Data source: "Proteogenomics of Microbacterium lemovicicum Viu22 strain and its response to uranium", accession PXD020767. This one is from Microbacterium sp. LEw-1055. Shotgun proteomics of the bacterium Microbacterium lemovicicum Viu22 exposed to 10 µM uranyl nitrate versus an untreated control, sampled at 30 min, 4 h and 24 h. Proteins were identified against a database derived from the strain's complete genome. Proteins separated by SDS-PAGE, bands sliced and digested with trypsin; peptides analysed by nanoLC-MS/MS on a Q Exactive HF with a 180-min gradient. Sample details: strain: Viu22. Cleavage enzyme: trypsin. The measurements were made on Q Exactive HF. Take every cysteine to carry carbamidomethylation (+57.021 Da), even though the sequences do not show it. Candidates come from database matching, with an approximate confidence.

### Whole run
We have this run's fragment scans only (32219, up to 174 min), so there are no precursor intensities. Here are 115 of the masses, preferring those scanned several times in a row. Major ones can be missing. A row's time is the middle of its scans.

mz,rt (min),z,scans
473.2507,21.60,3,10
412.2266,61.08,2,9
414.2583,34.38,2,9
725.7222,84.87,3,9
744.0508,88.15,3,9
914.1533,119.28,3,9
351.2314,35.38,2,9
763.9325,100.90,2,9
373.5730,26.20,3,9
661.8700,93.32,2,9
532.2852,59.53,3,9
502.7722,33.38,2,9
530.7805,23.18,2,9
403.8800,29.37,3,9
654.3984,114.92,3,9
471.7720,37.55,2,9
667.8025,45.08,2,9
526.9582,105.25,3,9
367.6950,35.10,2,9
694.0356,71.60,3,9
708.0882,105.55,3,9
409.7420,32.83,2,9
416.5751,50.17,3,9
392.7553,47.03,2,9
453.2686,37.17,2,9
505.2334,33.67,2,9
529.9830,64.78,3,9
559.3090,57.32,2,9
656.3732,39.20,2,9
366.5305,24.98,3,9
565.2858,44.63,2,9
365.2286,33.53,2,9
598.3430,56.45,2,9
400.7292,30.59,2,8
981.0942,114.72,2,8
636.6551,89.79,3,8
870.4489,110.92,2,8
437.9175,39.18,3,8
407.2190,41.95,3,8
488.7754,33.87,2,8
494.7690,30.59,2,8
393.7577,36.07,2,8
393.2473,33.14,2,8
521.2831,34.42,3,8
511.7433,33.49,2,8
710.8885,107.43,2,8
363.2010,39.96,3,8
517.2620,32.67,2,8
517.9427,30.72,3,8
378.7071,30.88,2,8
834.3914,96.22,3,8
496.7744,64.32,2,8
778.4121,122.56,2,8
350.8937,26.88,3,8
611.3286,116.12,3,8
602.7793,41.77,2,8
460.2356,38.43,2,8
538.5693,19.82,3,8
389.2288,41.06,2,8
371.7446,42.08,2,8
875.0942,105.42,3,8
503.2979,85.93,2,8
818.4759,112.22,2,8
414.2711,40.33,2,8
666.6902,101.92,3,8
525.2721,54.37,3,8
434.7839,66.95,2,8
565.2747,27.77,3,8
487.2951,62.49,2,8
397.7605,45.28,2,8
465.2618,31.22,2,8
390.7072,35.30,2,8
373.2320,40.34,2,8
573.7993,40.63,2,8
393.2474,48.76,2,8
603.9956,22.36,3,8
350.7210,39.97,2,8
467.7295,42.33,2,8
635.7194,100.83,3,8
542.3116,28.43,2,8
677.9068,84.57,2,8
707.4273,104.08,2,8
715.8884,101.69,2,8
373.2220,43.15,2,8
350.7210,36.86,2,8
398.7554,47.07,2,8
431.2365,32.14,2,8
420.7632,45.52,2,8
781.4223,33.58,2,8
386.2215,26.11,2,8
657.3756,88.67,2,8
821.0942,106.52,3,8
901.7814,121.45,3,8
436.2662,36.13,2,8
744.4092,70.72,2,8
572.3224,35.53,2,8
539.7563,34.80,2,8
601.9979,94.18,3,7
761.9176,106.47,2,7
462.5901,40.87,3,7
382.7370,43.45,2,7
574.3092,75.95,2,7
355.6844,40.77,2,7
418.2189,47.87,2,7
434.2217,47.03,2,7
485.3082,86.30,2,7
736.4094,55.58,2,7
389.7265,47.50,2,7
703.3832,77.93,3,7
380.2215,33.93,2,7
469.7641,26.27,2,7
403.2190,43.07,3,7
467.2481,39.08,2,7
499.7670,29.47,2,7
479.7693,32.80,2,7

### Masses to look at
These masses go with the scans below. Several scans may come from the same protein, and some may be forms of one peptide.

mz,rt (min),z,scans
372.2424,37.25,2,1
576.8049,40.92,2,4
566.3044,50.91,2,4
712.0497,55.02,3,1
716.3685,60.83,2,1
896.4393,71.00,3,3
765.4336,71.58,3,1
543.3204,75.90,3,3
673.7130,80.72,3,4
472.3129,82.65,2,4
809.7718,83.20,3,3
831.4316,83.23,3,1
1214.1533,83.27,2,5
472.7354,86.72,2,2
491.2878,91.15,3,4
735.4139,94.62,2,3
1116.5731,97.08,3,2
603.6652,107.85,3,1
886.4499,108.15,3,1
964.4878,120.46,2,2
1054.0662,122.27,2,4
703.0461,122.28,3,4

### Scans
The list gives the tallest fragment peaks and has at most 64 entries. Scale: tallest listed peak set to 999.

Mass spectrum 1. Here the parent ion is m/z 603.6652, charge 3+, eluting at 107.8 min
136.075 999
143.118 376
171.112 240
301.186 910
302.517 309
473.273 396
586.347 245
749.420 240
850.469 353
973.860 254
Call: IGFETLGLQTYLTAGPK
Estimated confidence: 90%
Ion assignments:
136.075 999 imm(Y)
143.118 376 a(2)
171.112 240 b(2)
301.186 910 y(3)
302.517 309 none
473.273 396 y(5)
586.347 245 y(6)
749.420 240 y(7)
850.469 353 y(8)
973.860 254 none

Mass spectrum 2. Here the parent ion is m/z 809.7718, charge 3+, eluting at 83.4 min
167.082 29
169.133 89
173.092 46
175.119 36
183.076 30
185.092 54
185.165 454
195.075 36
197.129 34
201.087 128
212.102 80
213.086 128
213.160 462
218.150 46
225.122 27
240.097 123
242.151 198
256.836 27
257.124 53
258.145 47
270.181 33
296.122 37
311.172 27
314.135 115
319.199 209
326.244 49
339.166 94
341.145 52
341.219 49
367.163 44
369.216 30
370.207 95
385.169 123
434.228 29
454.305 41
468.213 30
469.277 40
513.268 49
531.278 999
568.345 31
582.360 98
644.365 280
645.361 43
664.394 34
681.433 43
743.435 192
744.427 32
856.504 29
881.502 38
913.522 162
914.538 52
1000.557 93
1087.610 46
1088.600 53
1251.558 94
Call: IVIQQVEAEQTTSSGLVIPDTAK
Estimated confidence: 99%
Ion assignments:
167.082 29 none
169.133 89 none
173.092 46 internal TA
175.119 36 none
183.076 30 internal EA-H2O
185.092 54 internal PD-CO
185.165 454 a(2)
195.075 36 none
197.129 34 none
201.087 128 internal EA
212.102 80 none
213.086 128 internal PD
213.160 462 b(2)
218.150 46 y(2)
225.122 27 none
240.097 123 none
242.151 198 internal IQ
256.836 27 none
257.124 53 internal QQ
258.145 47 internal SGL
270.181 33 internal GLV
296.122 37 internal PDT-H2O
311.172 27 none
314.135 115 internal PDT
319.199 209 y(3)
326.244 49 b(3)
339.166 94 none
341.145 52 none
341.219 49 internal VIQ
367.163 44 none
369.216 30 none
370.207 95 internal IQQ
385.169 123 none
434.228 29 y(4)
454.305 41 b(4)
468.213 30 none
469.277 40 internal VIQQ
513.268 49 y(5)-H2O
531.278 999 y(5)
568.345 31 none
582.360 98 b(5)
644.365 280 y(6)
645.361 43 y(13)++
664.394 34 b(6)-NH3
681.433 43 b(6)
743.435 192 y(7)
744.427 32 none
856.504 29 y(8)
881.502 38 b(8)
913.522 162 y(9)
914.538 52 none
1000.557 93 y(10)
1087.610 46 y(11)
1088.600 53 none
1251.558 94 none

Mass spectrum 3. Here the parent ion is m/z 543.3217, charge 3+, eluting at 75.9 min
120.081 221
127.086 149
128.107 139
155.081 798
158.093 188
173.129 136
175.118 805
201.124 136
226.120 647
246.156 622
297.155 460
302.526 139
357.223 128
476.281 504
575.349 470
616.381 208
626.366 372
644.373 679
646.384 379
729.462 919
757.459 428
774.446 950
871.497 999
Call: RSLLSSIPGAAVTSIR
Estimated confidence: 99%
Protein: a variant or close relative of DNA-directed RNA polymerase subunit alpha (NMQ05_14460, A0ACD4B485, Microbacterium maritypicum)
Ion assignments:
120.081 221 none
127.086 149 internal PG-CO
128.107 139 none
155.081 798 internal PG
158.093 188 y(1)-NH3
173.129 136 internal SL-CO
175.118 805 y(1)
201.124 136 internal SL
226.120 647 internal PGA
246.156 622 none
297.155 460 internal PGAA
302.526 139 none
357.223 128 b(3)
476.281 504 y(4)
575.349 470 y(5)
616.381 208 none
626.366 372 b(6)-H2O
644.373 679 b(6)
646.384 379 y(6)
729.462 919 a(7)
757.459 428 b(7)
774.446 950 y(8)
871.497 999 y(9)

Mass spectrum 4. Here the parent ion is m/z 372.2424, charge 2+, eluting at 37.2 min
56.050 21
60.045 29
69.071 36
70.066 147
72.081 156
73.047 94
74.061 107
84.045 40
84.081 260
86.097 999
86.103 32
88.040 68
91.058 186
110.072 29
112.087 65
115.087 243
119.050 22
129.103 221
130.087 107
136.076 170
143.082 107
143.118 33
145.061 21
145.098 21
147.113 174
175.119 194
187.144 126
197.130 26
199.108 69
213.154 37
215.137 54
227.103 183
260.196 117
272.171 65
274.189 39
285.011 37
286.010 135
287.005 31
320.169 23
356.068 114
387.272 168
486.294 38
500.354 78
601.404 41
Call: AATLLVR
Estimated confidence: 98%
Ion assignments:
56.050 21 none
60.045 29 none
69.071 36 none
70.066 147 none
72.081 156 imm(V)
73.047 94 none
74.061 107 imm(T)
84.045 40 none
84.081 260 none
86.097 999 imm(L/I)
86.103 32 none
88.040 68 none
91.058 186 none
110.072 29 none
112.087 65 imm(R-NH3)
115.087 243 a(2)
119.050 22 none
129.103 221 none
130.087 107 none
136.076 170 none
143.082 107 b(2)
143.118 33 none
145.061 21 none
145.098 21 none
147.113 174 none
175.119 194 y(1)
187.144 126 internal TL-CO
197.130 26 internal TL-H2O
199.108 69 none
213.154 37 none
215.137 54 internal TL
227.103 183 none
260.196 117 none
272.171 65 none
274.189 39 y(2)
285.011 37 none
286.010 135 none
287.005 31 none
320.169 23 none
356.068 114 none
387.272 168 y(3)
486.294 38 none
500.354 78 y(4)
601.404 41 y(5)

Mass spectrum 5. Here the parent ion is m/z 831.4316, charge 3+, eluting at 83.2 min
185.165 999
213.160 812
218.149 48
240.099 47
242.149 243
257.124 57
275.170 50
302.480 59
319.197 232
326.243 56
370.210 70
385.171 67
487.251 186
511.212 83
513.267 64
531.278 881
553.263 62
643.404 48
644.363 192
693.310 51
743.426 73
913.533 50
Call: no confident match

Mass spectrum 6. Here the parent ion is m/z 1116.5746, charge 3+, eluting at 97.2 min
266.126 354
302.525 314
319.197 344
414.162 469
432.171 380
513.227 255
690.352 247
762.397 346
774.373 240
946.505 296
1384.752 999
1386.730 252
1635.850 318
Call: TGSGEVTAADISAPAGVEVHNPELVIATLNDTAK
Estimated confidence: 60%
Protein: a variant or close relative of DNA-directed RNA polymerase subunit alpha (NMQ05_14460, A0ACD4B485, Microbacterium maritypicum), if the peptide is right
Ion assignments:
266.126 354 y(5)-NH3++
302.525 314 none
319.197 344 y(3)
414.162 469 b(5)-H2O
432.171 380 b(5)
513.227 255 b(6)-H2O
690.352 247 none
762.397 346 y(7)
774.373 240 b(9)
946.505 296 y(9)
1384.752 999 y(13)
1386.730 252 none
1635.850 318 y(15)

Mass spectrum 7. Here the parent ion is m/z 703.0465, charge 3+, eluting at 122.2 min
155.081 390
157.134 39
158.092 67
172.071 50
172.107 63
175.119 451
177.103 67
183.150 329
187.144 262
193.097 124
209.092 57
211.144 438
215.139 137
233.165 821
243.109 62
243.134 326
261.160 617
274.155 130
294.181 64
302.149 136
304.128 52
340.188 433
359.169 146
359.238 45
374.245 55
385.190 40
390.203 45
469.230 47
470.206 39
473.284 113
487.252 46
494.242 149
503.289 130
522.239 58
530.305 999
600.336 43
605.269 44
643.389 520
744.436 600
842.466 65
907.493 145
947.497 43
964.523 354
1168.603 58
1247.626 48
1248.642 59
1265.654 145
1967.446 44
Call: FIIEPLEPGFGYTIGNALR
Estimated confidence: 99%
Protein: DNA-directed RNA polymerase subunit alpha (NMQ05_14460, A0ACD4B485, Microbacterium maritypicum)
Ion assignments:
155.081 390 internal PG
157.134 39 none
158.092 67 y(1)-NH3
172.071 50 internal GN
172.107 63 none
175.119 451 y(1)
177.103 67 none
183.150 329 internal PL-CO
187.144 262 internal TI-CO
193.097 124 none
209.092 57 none
211.144 438 internal PL
215.139 137 internal TI
233.165 821 a(2)
243.109 62 internal GNA
243.134 326 internal IE
261.160 617 b(2)
274.155 130 none
294.181 64 none
302.149 136 internal PGF
304.128 52 none
340.188 433 internal IEP
359.169 146 internal PGFG
359.238 45 y(3)
374.245 55 b(3)
385.190 40 none
390.203 45 none
469.230 47 internal EPLE
470.206 39 none
473.284 113 y(4)
487.252 46 none
494.242 149 none
503.289 130 b(4)
522.239 58 none
530.305 999 y(5)
600.336 43 b(5)
605.269 44 none
643.389 520 y(6)
744.436 600 y(7)
842.466 65 b(7)
907.493 145 y(8)
947.497 43 y(9)-NH3
964.523 354 y(9)
1168.603 58 y(11)
1247.626 48 none
1248.642 59 y(12)-NH3
1265.654 145 y(12)
1967.446 44 none

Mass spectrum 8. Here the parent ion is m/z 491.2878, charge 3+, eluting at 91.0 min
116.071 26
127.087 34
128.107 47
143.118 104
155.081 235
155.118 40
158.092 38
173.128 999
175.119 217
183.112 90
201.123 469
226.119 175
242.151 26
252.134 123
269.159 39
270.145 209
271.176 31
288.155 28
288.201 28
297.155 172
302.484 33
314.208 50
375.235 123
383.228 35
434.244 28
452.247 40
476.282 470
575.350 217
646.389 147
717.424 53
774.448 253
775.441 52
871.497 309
Against scan 3, the neutral mass is about 156.10 Da lighter. The peaks in common include scan 3's y(1), y(4), y(5), y(6), y(8) and y(9). Shifted by that mass: scan 3's b(3) to 201.123 (b(2) here).
Call: SLLSSIPGAAVTSIR
Estimated confidence: 99%
Protein: a variant or close relative of DNA-directed RNA polymerase subunit alpha (NMQ05_14460, A0ACD4B485, Microbacterium maritypicum)
Ion assignments:
116.071 26 none
127.087 34 internal PG-CO
128.107 47 none
143.118 104 none
155.081 235 internal PG
155.118 40 none
158.092 38 y(1)-NH3
173.128 999 a(2)
175.119 217 y(1)
183.112 90 b(2)-H2O
201.123 469 b(2)
226.119 175 internal PGA
242.151 26 internal AAV
252.134 123 none
269.159 39 none
270.145 209 internal LSS-H2O
271.176 31 y(2)-NH3
288.155 28 internal LSS
288.201 28 y(2)
297.155 172 internal PGAA
302.484 33 none
314.208 50 b(3)
375.235 123 y(3)
383.228 35 b(4)-H2O
434.244 28 none
452.247 40 none
476.282 470 y(4)
575.350 217 y(5)
646.389 147 y(6)
717.424 53 y(7)
774.448 253 y(8)
775.441 52 none
871.497 309 y(9)

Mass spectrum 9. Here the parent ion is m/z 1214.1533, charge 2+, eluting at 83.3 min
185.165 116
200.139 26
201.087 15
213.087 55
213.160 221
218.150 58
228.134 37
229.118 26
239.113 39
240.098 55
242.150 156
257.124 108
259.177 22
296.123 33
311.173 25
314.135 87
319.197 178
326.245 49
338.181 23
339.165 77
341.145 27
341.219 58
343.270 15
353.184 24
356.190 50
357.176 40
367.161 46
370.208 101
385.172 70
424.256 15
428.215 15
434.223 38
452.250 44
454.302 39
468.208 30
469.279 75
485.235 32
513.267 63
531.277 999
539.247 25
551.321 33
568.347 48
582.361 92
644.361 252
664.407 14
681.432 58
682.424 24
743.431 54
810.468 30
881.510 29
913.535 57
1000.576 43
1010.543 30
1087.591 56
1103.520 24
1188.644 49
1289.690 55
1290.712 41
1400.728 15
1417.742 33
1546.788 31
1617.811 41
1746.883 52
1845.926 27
Same neutral mass as scan 2, at another charge and at about the same time. The peaks in common include scan 2's y(3), y(4), y(5), y(6), y(7), y(9), y(10) and y(11).
Call: IVIQQVEAEQTTSSGLVIPDTAK
Estimated confidence: 99%
Ion assignments:
185.165 116 a(2)
200.139 26 y(2)-H2O
201.087 15 internal EA
213.087 55 internal PD
213.160 221 b(2)
218.150 58 y(2)
228.134 37 internal QV
229.118 26 internal VE
239.113 39 none
240.098 55 none
242.150 156 internal IQ
257.124 108 internal QQ
259.177 22 none
296.123 33 internal PDT-H2O
311.173 25 none
314.135 87 internal PDT
319.197 178 y(3)
326.245 49 b(3)
338.181 23 none
339.165 77 internal QVE-H2O
341.145 27 none
341.219 58 internal VIQ
343.270 15 none
353.184 24 none
356.190 50 internal QQV
357.176 40 internal QVE
367.161 46 none
370.208 101 internal IQQ
385.172 70 internal PDTA
424.256 15 none
428.215 15 internal QVEA
434.223 38 y(4)
452.250 44 none
454.302 39 b(4)
468.208 30 none
469.279 75 internal VIQQ
485.235 32 internal QQVE
513.267 63 y(5)-H2O
531.277 999 y(5)
539.247 25 none
551.321 33 none
568.347 48 none
582.361 92 b(5)
644.361 252 y(6)
664.407 14 b(6)-NH3
681.432 58 b(6)
682.424 24 none
743.431 54 y(7)
810.468 30 b(7)
881.510 29 b(8)
913.535 57 y(9)
1000.576 43 y(10)
1010.543 30 b(9)
1087.591 56 y(11)
1103.520 24 none
1188.644 49 y(12)
1289.690 55 y(13)
1290.712 41 none
1400.728 15 y(14)-NH3
1417.742 33 y(14)
1546.788 31 y(15)
1617.811 41 y(16)
1746.883 52 y(17)
1845.926 27 y(18)

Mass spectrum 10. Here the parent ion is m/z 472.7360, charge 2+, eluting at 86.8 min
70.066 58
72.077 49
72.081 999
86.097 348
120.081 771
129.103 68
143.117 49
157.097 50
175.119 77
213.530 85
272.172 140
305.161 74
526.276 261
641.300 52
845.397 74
Call: VGFDGFFR
Estimated confidence: 99%
Ion assignments:
70.066 58 none
72.077 49 none
72.081 999 imm(V)
86.097 348 none
120.081 771 imm(F)
129.103 68 a(2)
143.117 49 none
157.097 50 b(2)
175.119 77 y(1)
213.530 85 none
272.172 140 none
305.161 74 y(2)-NH3
526.276 261 y(4)
641.300 52 y(5)
845.397 74 y(7)

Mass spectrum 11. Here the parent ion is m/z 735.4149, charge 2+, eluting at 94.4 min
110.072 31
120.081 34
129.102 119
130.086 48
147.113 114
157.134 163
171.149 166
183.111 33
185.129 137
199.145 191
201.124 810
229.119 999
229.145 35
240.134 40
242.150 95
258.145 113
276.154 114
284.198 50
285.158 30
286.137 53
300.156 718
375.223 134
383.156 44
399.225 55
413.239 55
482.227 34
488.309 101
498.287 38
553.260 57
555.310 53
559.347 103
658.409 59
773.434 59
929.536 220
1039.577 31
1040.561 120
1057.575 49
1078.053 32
Call: DLALQGVDVALVEK
Estimated confidence: 99%
Ion assignments:
110.072 31 none
120.081 34 none
129.102 119 y(1)-H2O
130.086 48 y(1)-NH3
147.113 114 y(1)
157.134 163 internal LA-CO
171.149 166 none
183.111 33 none
185.129 137 internal LA
199.145 191 none
201.124 810 a(2)
229.119 999 b(2)
229.145 35 none
240.134 40 none
242.150 95 internal LQ
258.145 113 y(2)-H2O
276.154 114 y(2)
284.198 50 internal VAL
285.158 30 internal QGV
286.137 53 internal DVA
300.156 718 b(3)
375.223 134 y(3)
383.156 44 none
399.225 55 internal DVAL
413.239 55 b(4)
482.227 34 none
488.309 101 y(4)
498.287 38 none
553.260 57 none
555.310 53 none
559.347 103 y(5)
658.409 59 y(6)
773.434 59 y(7)
929.536 220 y(9)
1039.577 31 y(10)-H2O
1040.561 120 y(10)-NH3
1057.575 49 y(10)
1078.053 32 none

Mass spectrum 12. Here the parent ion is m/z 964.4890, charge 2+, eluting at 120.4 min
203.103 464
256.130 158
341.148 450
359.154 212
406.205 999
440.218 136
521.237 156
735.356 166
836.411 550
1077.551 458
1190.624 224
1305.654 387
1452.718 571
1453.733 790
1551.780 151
Call: TTSSVFDLLQTTLDSGSR
Estimated confidence: 99%
Ion assignments:
203.103 464 b(2)
256.130 158 none
341.148 450 none
359.154 212 b(4)-H2O
406.205 999 y(4)
440.218 136 none
521.237 156 y(5)
735.356 166 y(7)
836.411 550 y(8)
1077.551 458 y(10)
1190.624 224 y(11)
1305.654 387 y(12)
1452.718 571 y(13)
1453.733 790 y(13) M+1
1551.780 151 y(14)

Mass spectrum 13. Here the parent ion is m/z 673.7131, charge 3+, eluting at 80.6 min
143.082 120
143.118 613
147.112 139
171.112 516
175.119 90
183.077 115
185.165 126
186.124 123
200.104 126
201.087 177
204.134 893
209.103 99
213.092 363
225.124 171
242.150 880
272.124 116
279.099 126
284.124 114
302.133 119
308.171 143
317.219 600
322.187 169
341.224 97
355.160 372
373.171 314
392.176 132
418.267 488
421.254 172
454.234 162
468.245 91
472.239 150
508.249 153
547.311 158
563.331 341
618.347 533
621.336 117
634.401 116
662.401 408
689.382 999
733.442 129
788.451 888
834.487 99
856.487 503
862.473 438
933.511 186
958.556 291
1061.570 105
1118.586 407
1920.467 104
Call: LQLAHVAEAQGIVAAETIGK
Estimated confidence: 99%
Ion assignments:
143.082 120 internal AA
143.118 613 internal VA-CO
147.112 139 y(1)
171.112 516 internal VA
175.119 90 none
183.077 115 internal AE-H2O
185.165 126 none
186.124 123 y(2)-H2O
200.104 126 internal AQ
201.087 177 internal AE
204.134 893 y(2)
209.103 99 internal AH
213.092 363 none
225.124 171 b(2)-NH3
242.150 880 b(2)
272.124 116 internal AEA
279.099 126 none
284.124 114 internal AET-H2O
302.133 119 internal AET
308.171 143 internal AHV
317.219 600 y(3)
322.187 169 internal LAH
341.224 97 none
355.160 372 none
373.171 314 internal AAET
392.176 132 none
418.267 488 y(4)
421.254 172 internal LAHV
454.234 162 none
468.245 91 none
472.239 150 none
508.249 153 none
547.311 158 y(5)
563.331 341 b(5)
618.347 533 y(6)
621.336 117 none
634.401 116 a(6)
662.401 408 b(6)
689.382 999 y(7)
733.442 129 b(7)
788.451 888 y(8)
834.487 99 a(8)
856.487 503 none
862.473 438 b(8)
933.511 186 b(9)
958.556 291 y(10)
1061.570 105 b(10)
1118.586 407 b(11)
1920.467 104 none

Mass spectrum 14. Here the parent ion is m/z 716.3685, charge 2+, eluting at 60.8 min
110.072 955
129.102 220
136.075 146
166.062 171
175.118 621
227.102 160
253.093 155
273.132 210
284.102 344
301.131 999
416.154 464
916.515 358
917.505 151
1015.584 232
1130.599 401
Call: YHDVSAIVELER selected as M+1
Estimated confidence: 85%
Ion assignments:
110.072 955 imm(H)
129.102 220 none
136.075 146 imm(Y)
166.062 171 none
175.118 621 y(1)
227.102 160 none
253.093 155 internal HD
273.132 210 a(2)
284.102 344 none
301.131 999 b(2)
416.154 464 b(3)
916.515 358 y(8)
917.505 151 none
1015.584 232 y(9)
1130.599 401 y(10)

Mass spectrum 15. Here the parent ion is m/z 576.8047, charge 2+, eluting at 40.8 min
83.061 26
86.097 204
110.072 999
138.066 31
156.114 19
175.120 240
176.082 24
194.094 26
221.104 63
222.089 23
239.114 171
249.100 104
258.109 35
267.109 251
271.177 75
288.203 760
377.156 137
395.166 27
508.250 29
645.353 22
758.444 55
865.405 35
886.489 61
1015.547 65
Call: HEQLIEDIR
Estimated confidence: 99%
Ion assignments:
83.061 26 none
86.097 204 imm(L/I)
110.072 999 imm(H)
138.066 31 none
156.114 19 none
175.120 240 y(1)
176.082 24 none
194.094 26 none
221.104 63 none
222.089 23 none
239.114 171 a(2)
249.100 104 b(2)-H2O
258.109 35 internal EQ
267.109 251 b(2)
271.177 75 y(2)-NH3
288.203 760 y(2)
377.156 137 b(3)-H2O
395.166 27 b(3)
508.250 29 b(4)
645.353 22 y(5)
758.444 55 y(6)
865.405 35 b(7)
886.489 61 y(7)
1015.547 65 y(8)

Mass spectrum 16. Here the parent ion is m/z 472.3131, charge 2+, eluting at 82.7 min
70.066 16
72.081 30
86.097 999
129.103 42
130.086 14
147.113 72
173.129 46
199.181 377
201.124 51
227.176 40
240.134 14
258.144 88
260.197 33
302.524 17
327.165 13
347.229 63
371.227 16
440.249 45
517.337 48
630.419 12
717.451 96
Call: LISLGLSLK
Estimated confidence: 99%
Protein: DNA-directed RNA polymerase subunit alpha (NMQ05_14460, A0ACD4B485, Microbacterium maritypicum)
Ion assignments:
70.066 16 none
72.081 30 none
86.097 999 imm(L/I)
129.103 42 y(1)-H2O
130.086 14 y(1)-NH3
147.113 72 y(1)
173.129 46 internal IS-CO
199.181 377 a(2)
201.124 51 internal IS
227.176 40 b(2)
240.134 14 internal SLG-H2O
258.144 88 internal SLG
260.197 33 y(2)
302.524 17 none
327.165 13 none
347.229 63 y(3)
371.227 16 internal ISLG
440.249 45 none
517.337 48 y(5)
630.419 12 y(6)
717.451 96 y(7)

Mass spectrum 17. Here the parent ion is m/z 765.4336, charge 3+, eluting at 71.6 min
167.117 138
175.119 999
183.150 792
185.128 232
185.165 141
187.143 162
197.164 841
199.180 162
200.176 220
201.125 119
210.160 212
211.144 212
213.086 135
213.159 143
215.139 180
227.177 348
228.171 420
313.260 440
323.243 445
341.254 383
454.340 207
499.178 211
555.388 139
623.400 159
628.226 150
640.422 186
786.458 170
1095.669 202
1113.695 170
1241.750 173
Call: KVILTPDNGDEPIVYPVLRR
Estimated confidence: 90%
Ion assignments:
167.117 138 none
175.119 999 y(1)
183.150 792 none
185.128 232 none
185.165 141 internal VI-CO
187.143 162 internal LT-CO
197.164 841 none
199.180 162 internal IL-CO
200.176 220 a(2)
201.125 119 none
210.160 212 b(2)-H2O
211.144 212 b(2)-NH3
213.086 135 internal PD
213.159 143 internal VI
215.139 180 internal LT
227.177 348 internal IL
228.171 420 b(2)
313.260 440 a(3)
323.243 445 b(3)-H2O
341.254 383 b(3)
454.340 207 b(4)
499.178 211 internal PDNGD
555.388 139 b(5)
623.400 159 y(5)-NH3
628.226 150 internal PDNGDE
640.422 186 y(5)
786.458 170 y(6)-NH3
1095.669 202 y(9)-NH3
1113.695 170 none
1241.750 173 y(10)

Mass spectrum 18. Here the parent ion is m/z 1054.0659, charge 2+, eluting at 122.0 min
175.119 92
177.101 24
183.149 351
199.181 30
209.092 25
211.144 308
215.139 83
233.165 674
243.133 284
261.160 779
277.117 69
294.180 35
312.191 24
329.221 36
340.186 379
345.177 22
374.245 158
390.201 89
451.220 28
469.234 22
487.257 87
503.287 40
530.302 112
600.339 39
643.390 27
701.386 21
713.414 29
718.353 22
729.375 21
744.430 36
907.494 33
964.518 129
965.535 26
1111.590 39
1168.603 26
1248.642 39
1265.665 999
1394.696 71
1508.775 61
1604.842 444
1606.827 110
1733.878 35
Same neutral mass as scan 7, at another charge and at about the same time. The peaks in common include scan 7's y(1), y(5), y(6), y(7), y(8), y(9), y(11) and y(12).
Call: FIIEPLEPGFGYTIGNALR
Estimated confidence: 99%
Protein: DNA-directed RNA polymerase subunit alpha (NMQ05_14460, A0ACD4B485, Microbacterium maritypicum)
Ion assignments:
175.119 92 y(1)
177.101 24 none
183.149 351 internal PL-CO
199.181 30 none
209.092 25 none
211.144 308 internal PL
215.139 83 internal TI
233.165 674 a(2)
243.133 284 internal IE
261.160 779 b(2)
277.117 69 none
294.180 35 none
312.191 24 none
329.221 36 none
340.186 379 internal IEP
345.177 22 none
374.245 158 b(3)
390.201 89 none
451.220 28 none
469.234 22 none
487.257 87 none
503.287 40 b(4)
530.302 112 y(5)
600.339 39 b(5)
643.390 27 y(6)
701.386 21 none
713.414 29 b(6)
718.353 22 none
729.375 21 none
744.430 36 y(7)
907.494 33 y(8)
964.518 129 y(9)
965.535 26 none
1111.590 39 y(10)
1168.603 26 y(11)
1248.642 39 y(12)-NH3
1265.665 999 y(12)
1394.696 71 y(13)
1508.775 61 none
1604.842 444 y(15)
1606.827 110 none
1733.878 35 y(16)

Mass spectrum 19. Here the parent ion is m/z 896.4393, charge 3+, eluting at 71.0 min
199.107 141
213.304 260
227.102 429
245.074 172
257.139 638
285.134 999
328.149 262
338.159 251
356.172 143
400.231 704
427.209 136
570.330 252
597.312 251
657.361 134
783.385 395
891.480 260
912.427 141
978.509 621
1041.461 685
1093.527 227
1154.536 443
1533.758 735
Call: HFAAGIADEEIPETIDSPHSGLPAGR
Estimated confidence: 99%
Ion assignments:
199.107 141 internal PE-CO
213.304 260 none
227.102 429 internal PE
245.074 172 internal DE
257.139 638 a(2)
285.134 999 b(2)
328.149 262 internal PET
338.159 251 b(3)-H2O
356.172 143 b(3)
400.231 704 y(4)
427.209 136 b(4)
570.330 252 y(6)
597.312 251 b(6)
657.361 134 y(7)
783.385 395 b(8)
891.480 260 y(9)
912.427 141 b(9)
978.509 621 y(10)
1041.461 685 b(10)
1093.527 227 y(11)
1154.536 443 b(11)
1533.758 735 y(15)

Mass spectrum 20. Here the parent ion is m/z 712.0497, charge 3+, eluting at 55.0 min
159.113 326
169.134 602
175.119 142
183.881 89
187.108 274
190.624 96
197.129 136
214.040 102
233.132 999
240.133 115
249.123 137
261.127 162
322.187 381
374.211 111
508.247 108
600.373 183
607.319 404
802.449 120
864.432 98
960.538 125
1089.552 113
Call: M[Oxidation]LIAQRPTLTEEKVGEFR
Estimated confidence: 90%
Protein: a variant or close relative of DNA-directed RNA polymerase subunit alpha (NMQ05_14460, A0ACD4B485, Microbacterium maritypicum)
Ion assignments:
159.113 326 none
169.134 602 none
175.119 142 y(1)
183.881 89 none
187.108 274 none
190.624 96 none
197.129 136 b(2)-CH4SO
214.040 102 none
233.132 999 a(2)
240.133 115 none
249.123 137 none
261.127 162 b(2)
322.187 381 y(2)
374.211 111 b(3)
508.247 108 y(4)
600.373 183 none
607.319 404 y(5)
802.449 120 none
864.432 98 none
960.538 125 none
1089.552 113 none

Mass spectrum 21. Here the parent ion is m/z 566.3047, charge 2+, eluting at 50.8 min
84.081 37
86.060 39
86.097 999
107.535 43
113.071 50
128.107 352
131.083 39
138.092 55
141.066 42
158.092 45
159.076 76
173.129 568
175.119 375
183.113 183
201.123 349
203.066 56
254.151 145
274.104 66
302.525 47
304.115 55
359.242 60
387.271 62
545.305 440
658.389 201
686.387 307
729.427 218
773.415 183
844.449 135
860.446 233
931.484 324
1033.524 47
Call: VTSDALGEIAR
Estimated confidence: 99%
Ion assignments:
84.081 37 none
86.060 39 none
86.097 999 imm(L/I)
107.535 43 none
113.071 50 none
128.107 352 none
131.083 39 none
138.092 55 none
141.066 42 none
158.092 45 y(1)-NH3
159.076 76 none
173.129 568 a(2)
175.119 375 y(1)
183.113 183 b(2)-H2O
201.123 349 b(2)
203.066 56 internal SD
254.151 145 none
274.104 66 internal SDA
302.525 47 none
304.115 55 internal TSD
359.242 60 y(3)
387.271 62 none
545.305 440 y(5)
658.389 201 y(6)
686.387 307 none
729.427 218 y(7)
773.415 183 none
844.449 135 y(8)
860.446 233 none
931.484 324 y(9)
1033.524 47 none
Further peaks fit a co-eluting peptide: GTLSSPSDLVR (2+), giving b(2) 159.076, y(3) 387.271, y(6) 686.387, y(7) 773.415, y(8) 860.446

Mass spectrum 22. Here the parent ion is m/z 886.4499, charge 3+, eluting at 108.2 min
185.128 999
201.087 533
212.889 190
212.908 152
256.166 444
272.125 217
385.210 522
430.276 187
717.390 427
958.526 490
Call: IAAEITDEELRDEVDGALSAEAALR
Estimated confidence: 90%
Ion assignments:
185.128 999 b(2)
201.087 533 internal AE
212.889 190 none
212.908 152 none
256.166 444 b(3)
272.125 217 internal AAE
385.210 522 b(4)
430.276 187 y(4)
717.390 427 y(7)
958.526 490 y(10)

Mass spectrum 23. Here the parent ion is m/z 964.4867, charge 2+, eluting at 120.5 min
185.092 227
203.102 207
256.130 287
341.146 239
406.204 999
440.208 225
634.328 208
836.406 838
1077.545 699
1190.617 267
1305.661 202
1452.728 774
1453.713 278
The same precursor as scan 12 and at about the same time. The peaks in common include that scan's b(2), y(4), y(8), y(10), y(11), y(12) and y(13).
Call: TTSSVFDLLQTTLDSGSR
Estimated confidence: 90%
Ion assignments:
185.092 227 b(2)-H2O
203.102 207 b(2)
256.130 287 none
341.146 239 none
406.204 999 y(4)
440.208 225 none
634.328 208 none
836.406 838 y(8)
1077.545 699 y(10)
1190.617 267 y(11)
1305.661 202 y(12)
1452.728 774 y(13)
1453.713 278 none

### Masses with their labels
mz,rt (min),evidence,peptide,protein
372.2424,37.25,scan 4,AATLLVR,-
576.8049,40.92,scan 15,HEQLIEDIR,-
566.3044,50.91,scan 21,VTSDALGEIAR,-
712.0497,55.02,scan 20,M[Oxidation]LIAQRPTLTEEKVGEFR,a variant or close relative of DNA-directed RNA polymerase subunit alpha (A0ACD4B485)
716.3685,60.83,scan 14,YHDVSAIVELER selected as M+1,-
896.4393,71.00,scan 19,HFAAGIADEEIPETIDSPHSGLPAGR,-
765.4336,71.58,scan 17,KVILTPDNGDEPIVYPVLRR,-
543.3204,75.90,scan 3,RSLLSSIPGAAVTSIR,a variant or close relative of DNA-directed RNA polymerase subunit alpha (A0ACD4B485)
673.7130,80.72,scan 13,LQLAHVAEAQGIVAAETIGK,-
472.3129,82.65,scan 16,LISLGLSLK,DNA-directed RNA polymerase subunit alpha (A0ACD4B485)
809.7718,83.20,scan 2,IVIQQVEAEQTTSSGLVIPDTAK,-
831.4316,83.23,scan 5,unknown,-
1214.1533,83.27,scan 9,IVIQQVEAEQTTSSGLVIPDTAK,-
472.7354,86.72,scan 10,VGFDGFFR,-
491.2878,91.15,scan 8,SLLSSIPGAAVTSIR,a variant or close relative of DNA-directed RNA polymerase subunit alpha (A0ACD4B485)
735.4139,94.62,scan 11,DLALQGVDVALVEK,-
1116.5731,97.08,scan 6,TGSGEVTAADISAPAGVEVHNPELVIATLNDTAK (uncertain),"a variant or close relative of DNA-directed RNA polymerase subunit alpha (A0ACD4B485), if the peptide is right"
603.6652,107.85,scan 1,IGFETLGLQTYLTAGPK,-
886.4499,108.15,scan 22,IAAEITDEELRDEVDGALSAEAALR,-
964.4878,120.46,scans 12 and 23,TTSSVFDLLQTTLDSGSR,-
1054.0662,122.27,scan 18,FIIEPLEPGFGYTIGNALR,DNA-directed RNA polymerase subunit alpha (A0ACD4B485)
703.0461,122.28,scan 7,FIIEPLEPGFGYTIGNALR,DNA-directed RNA polymerase subunit alpha (A0ACD4B485)

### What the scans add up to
- Scans 3, 7, 8, 16, 18 and 20: 5 peptides of DNA-directed RNA polymerase subunit alpha (NMQ05_14460, A0ACD4B485, Microbacterium maritypicum) or of its close relatives. Scan 6 may belong here too.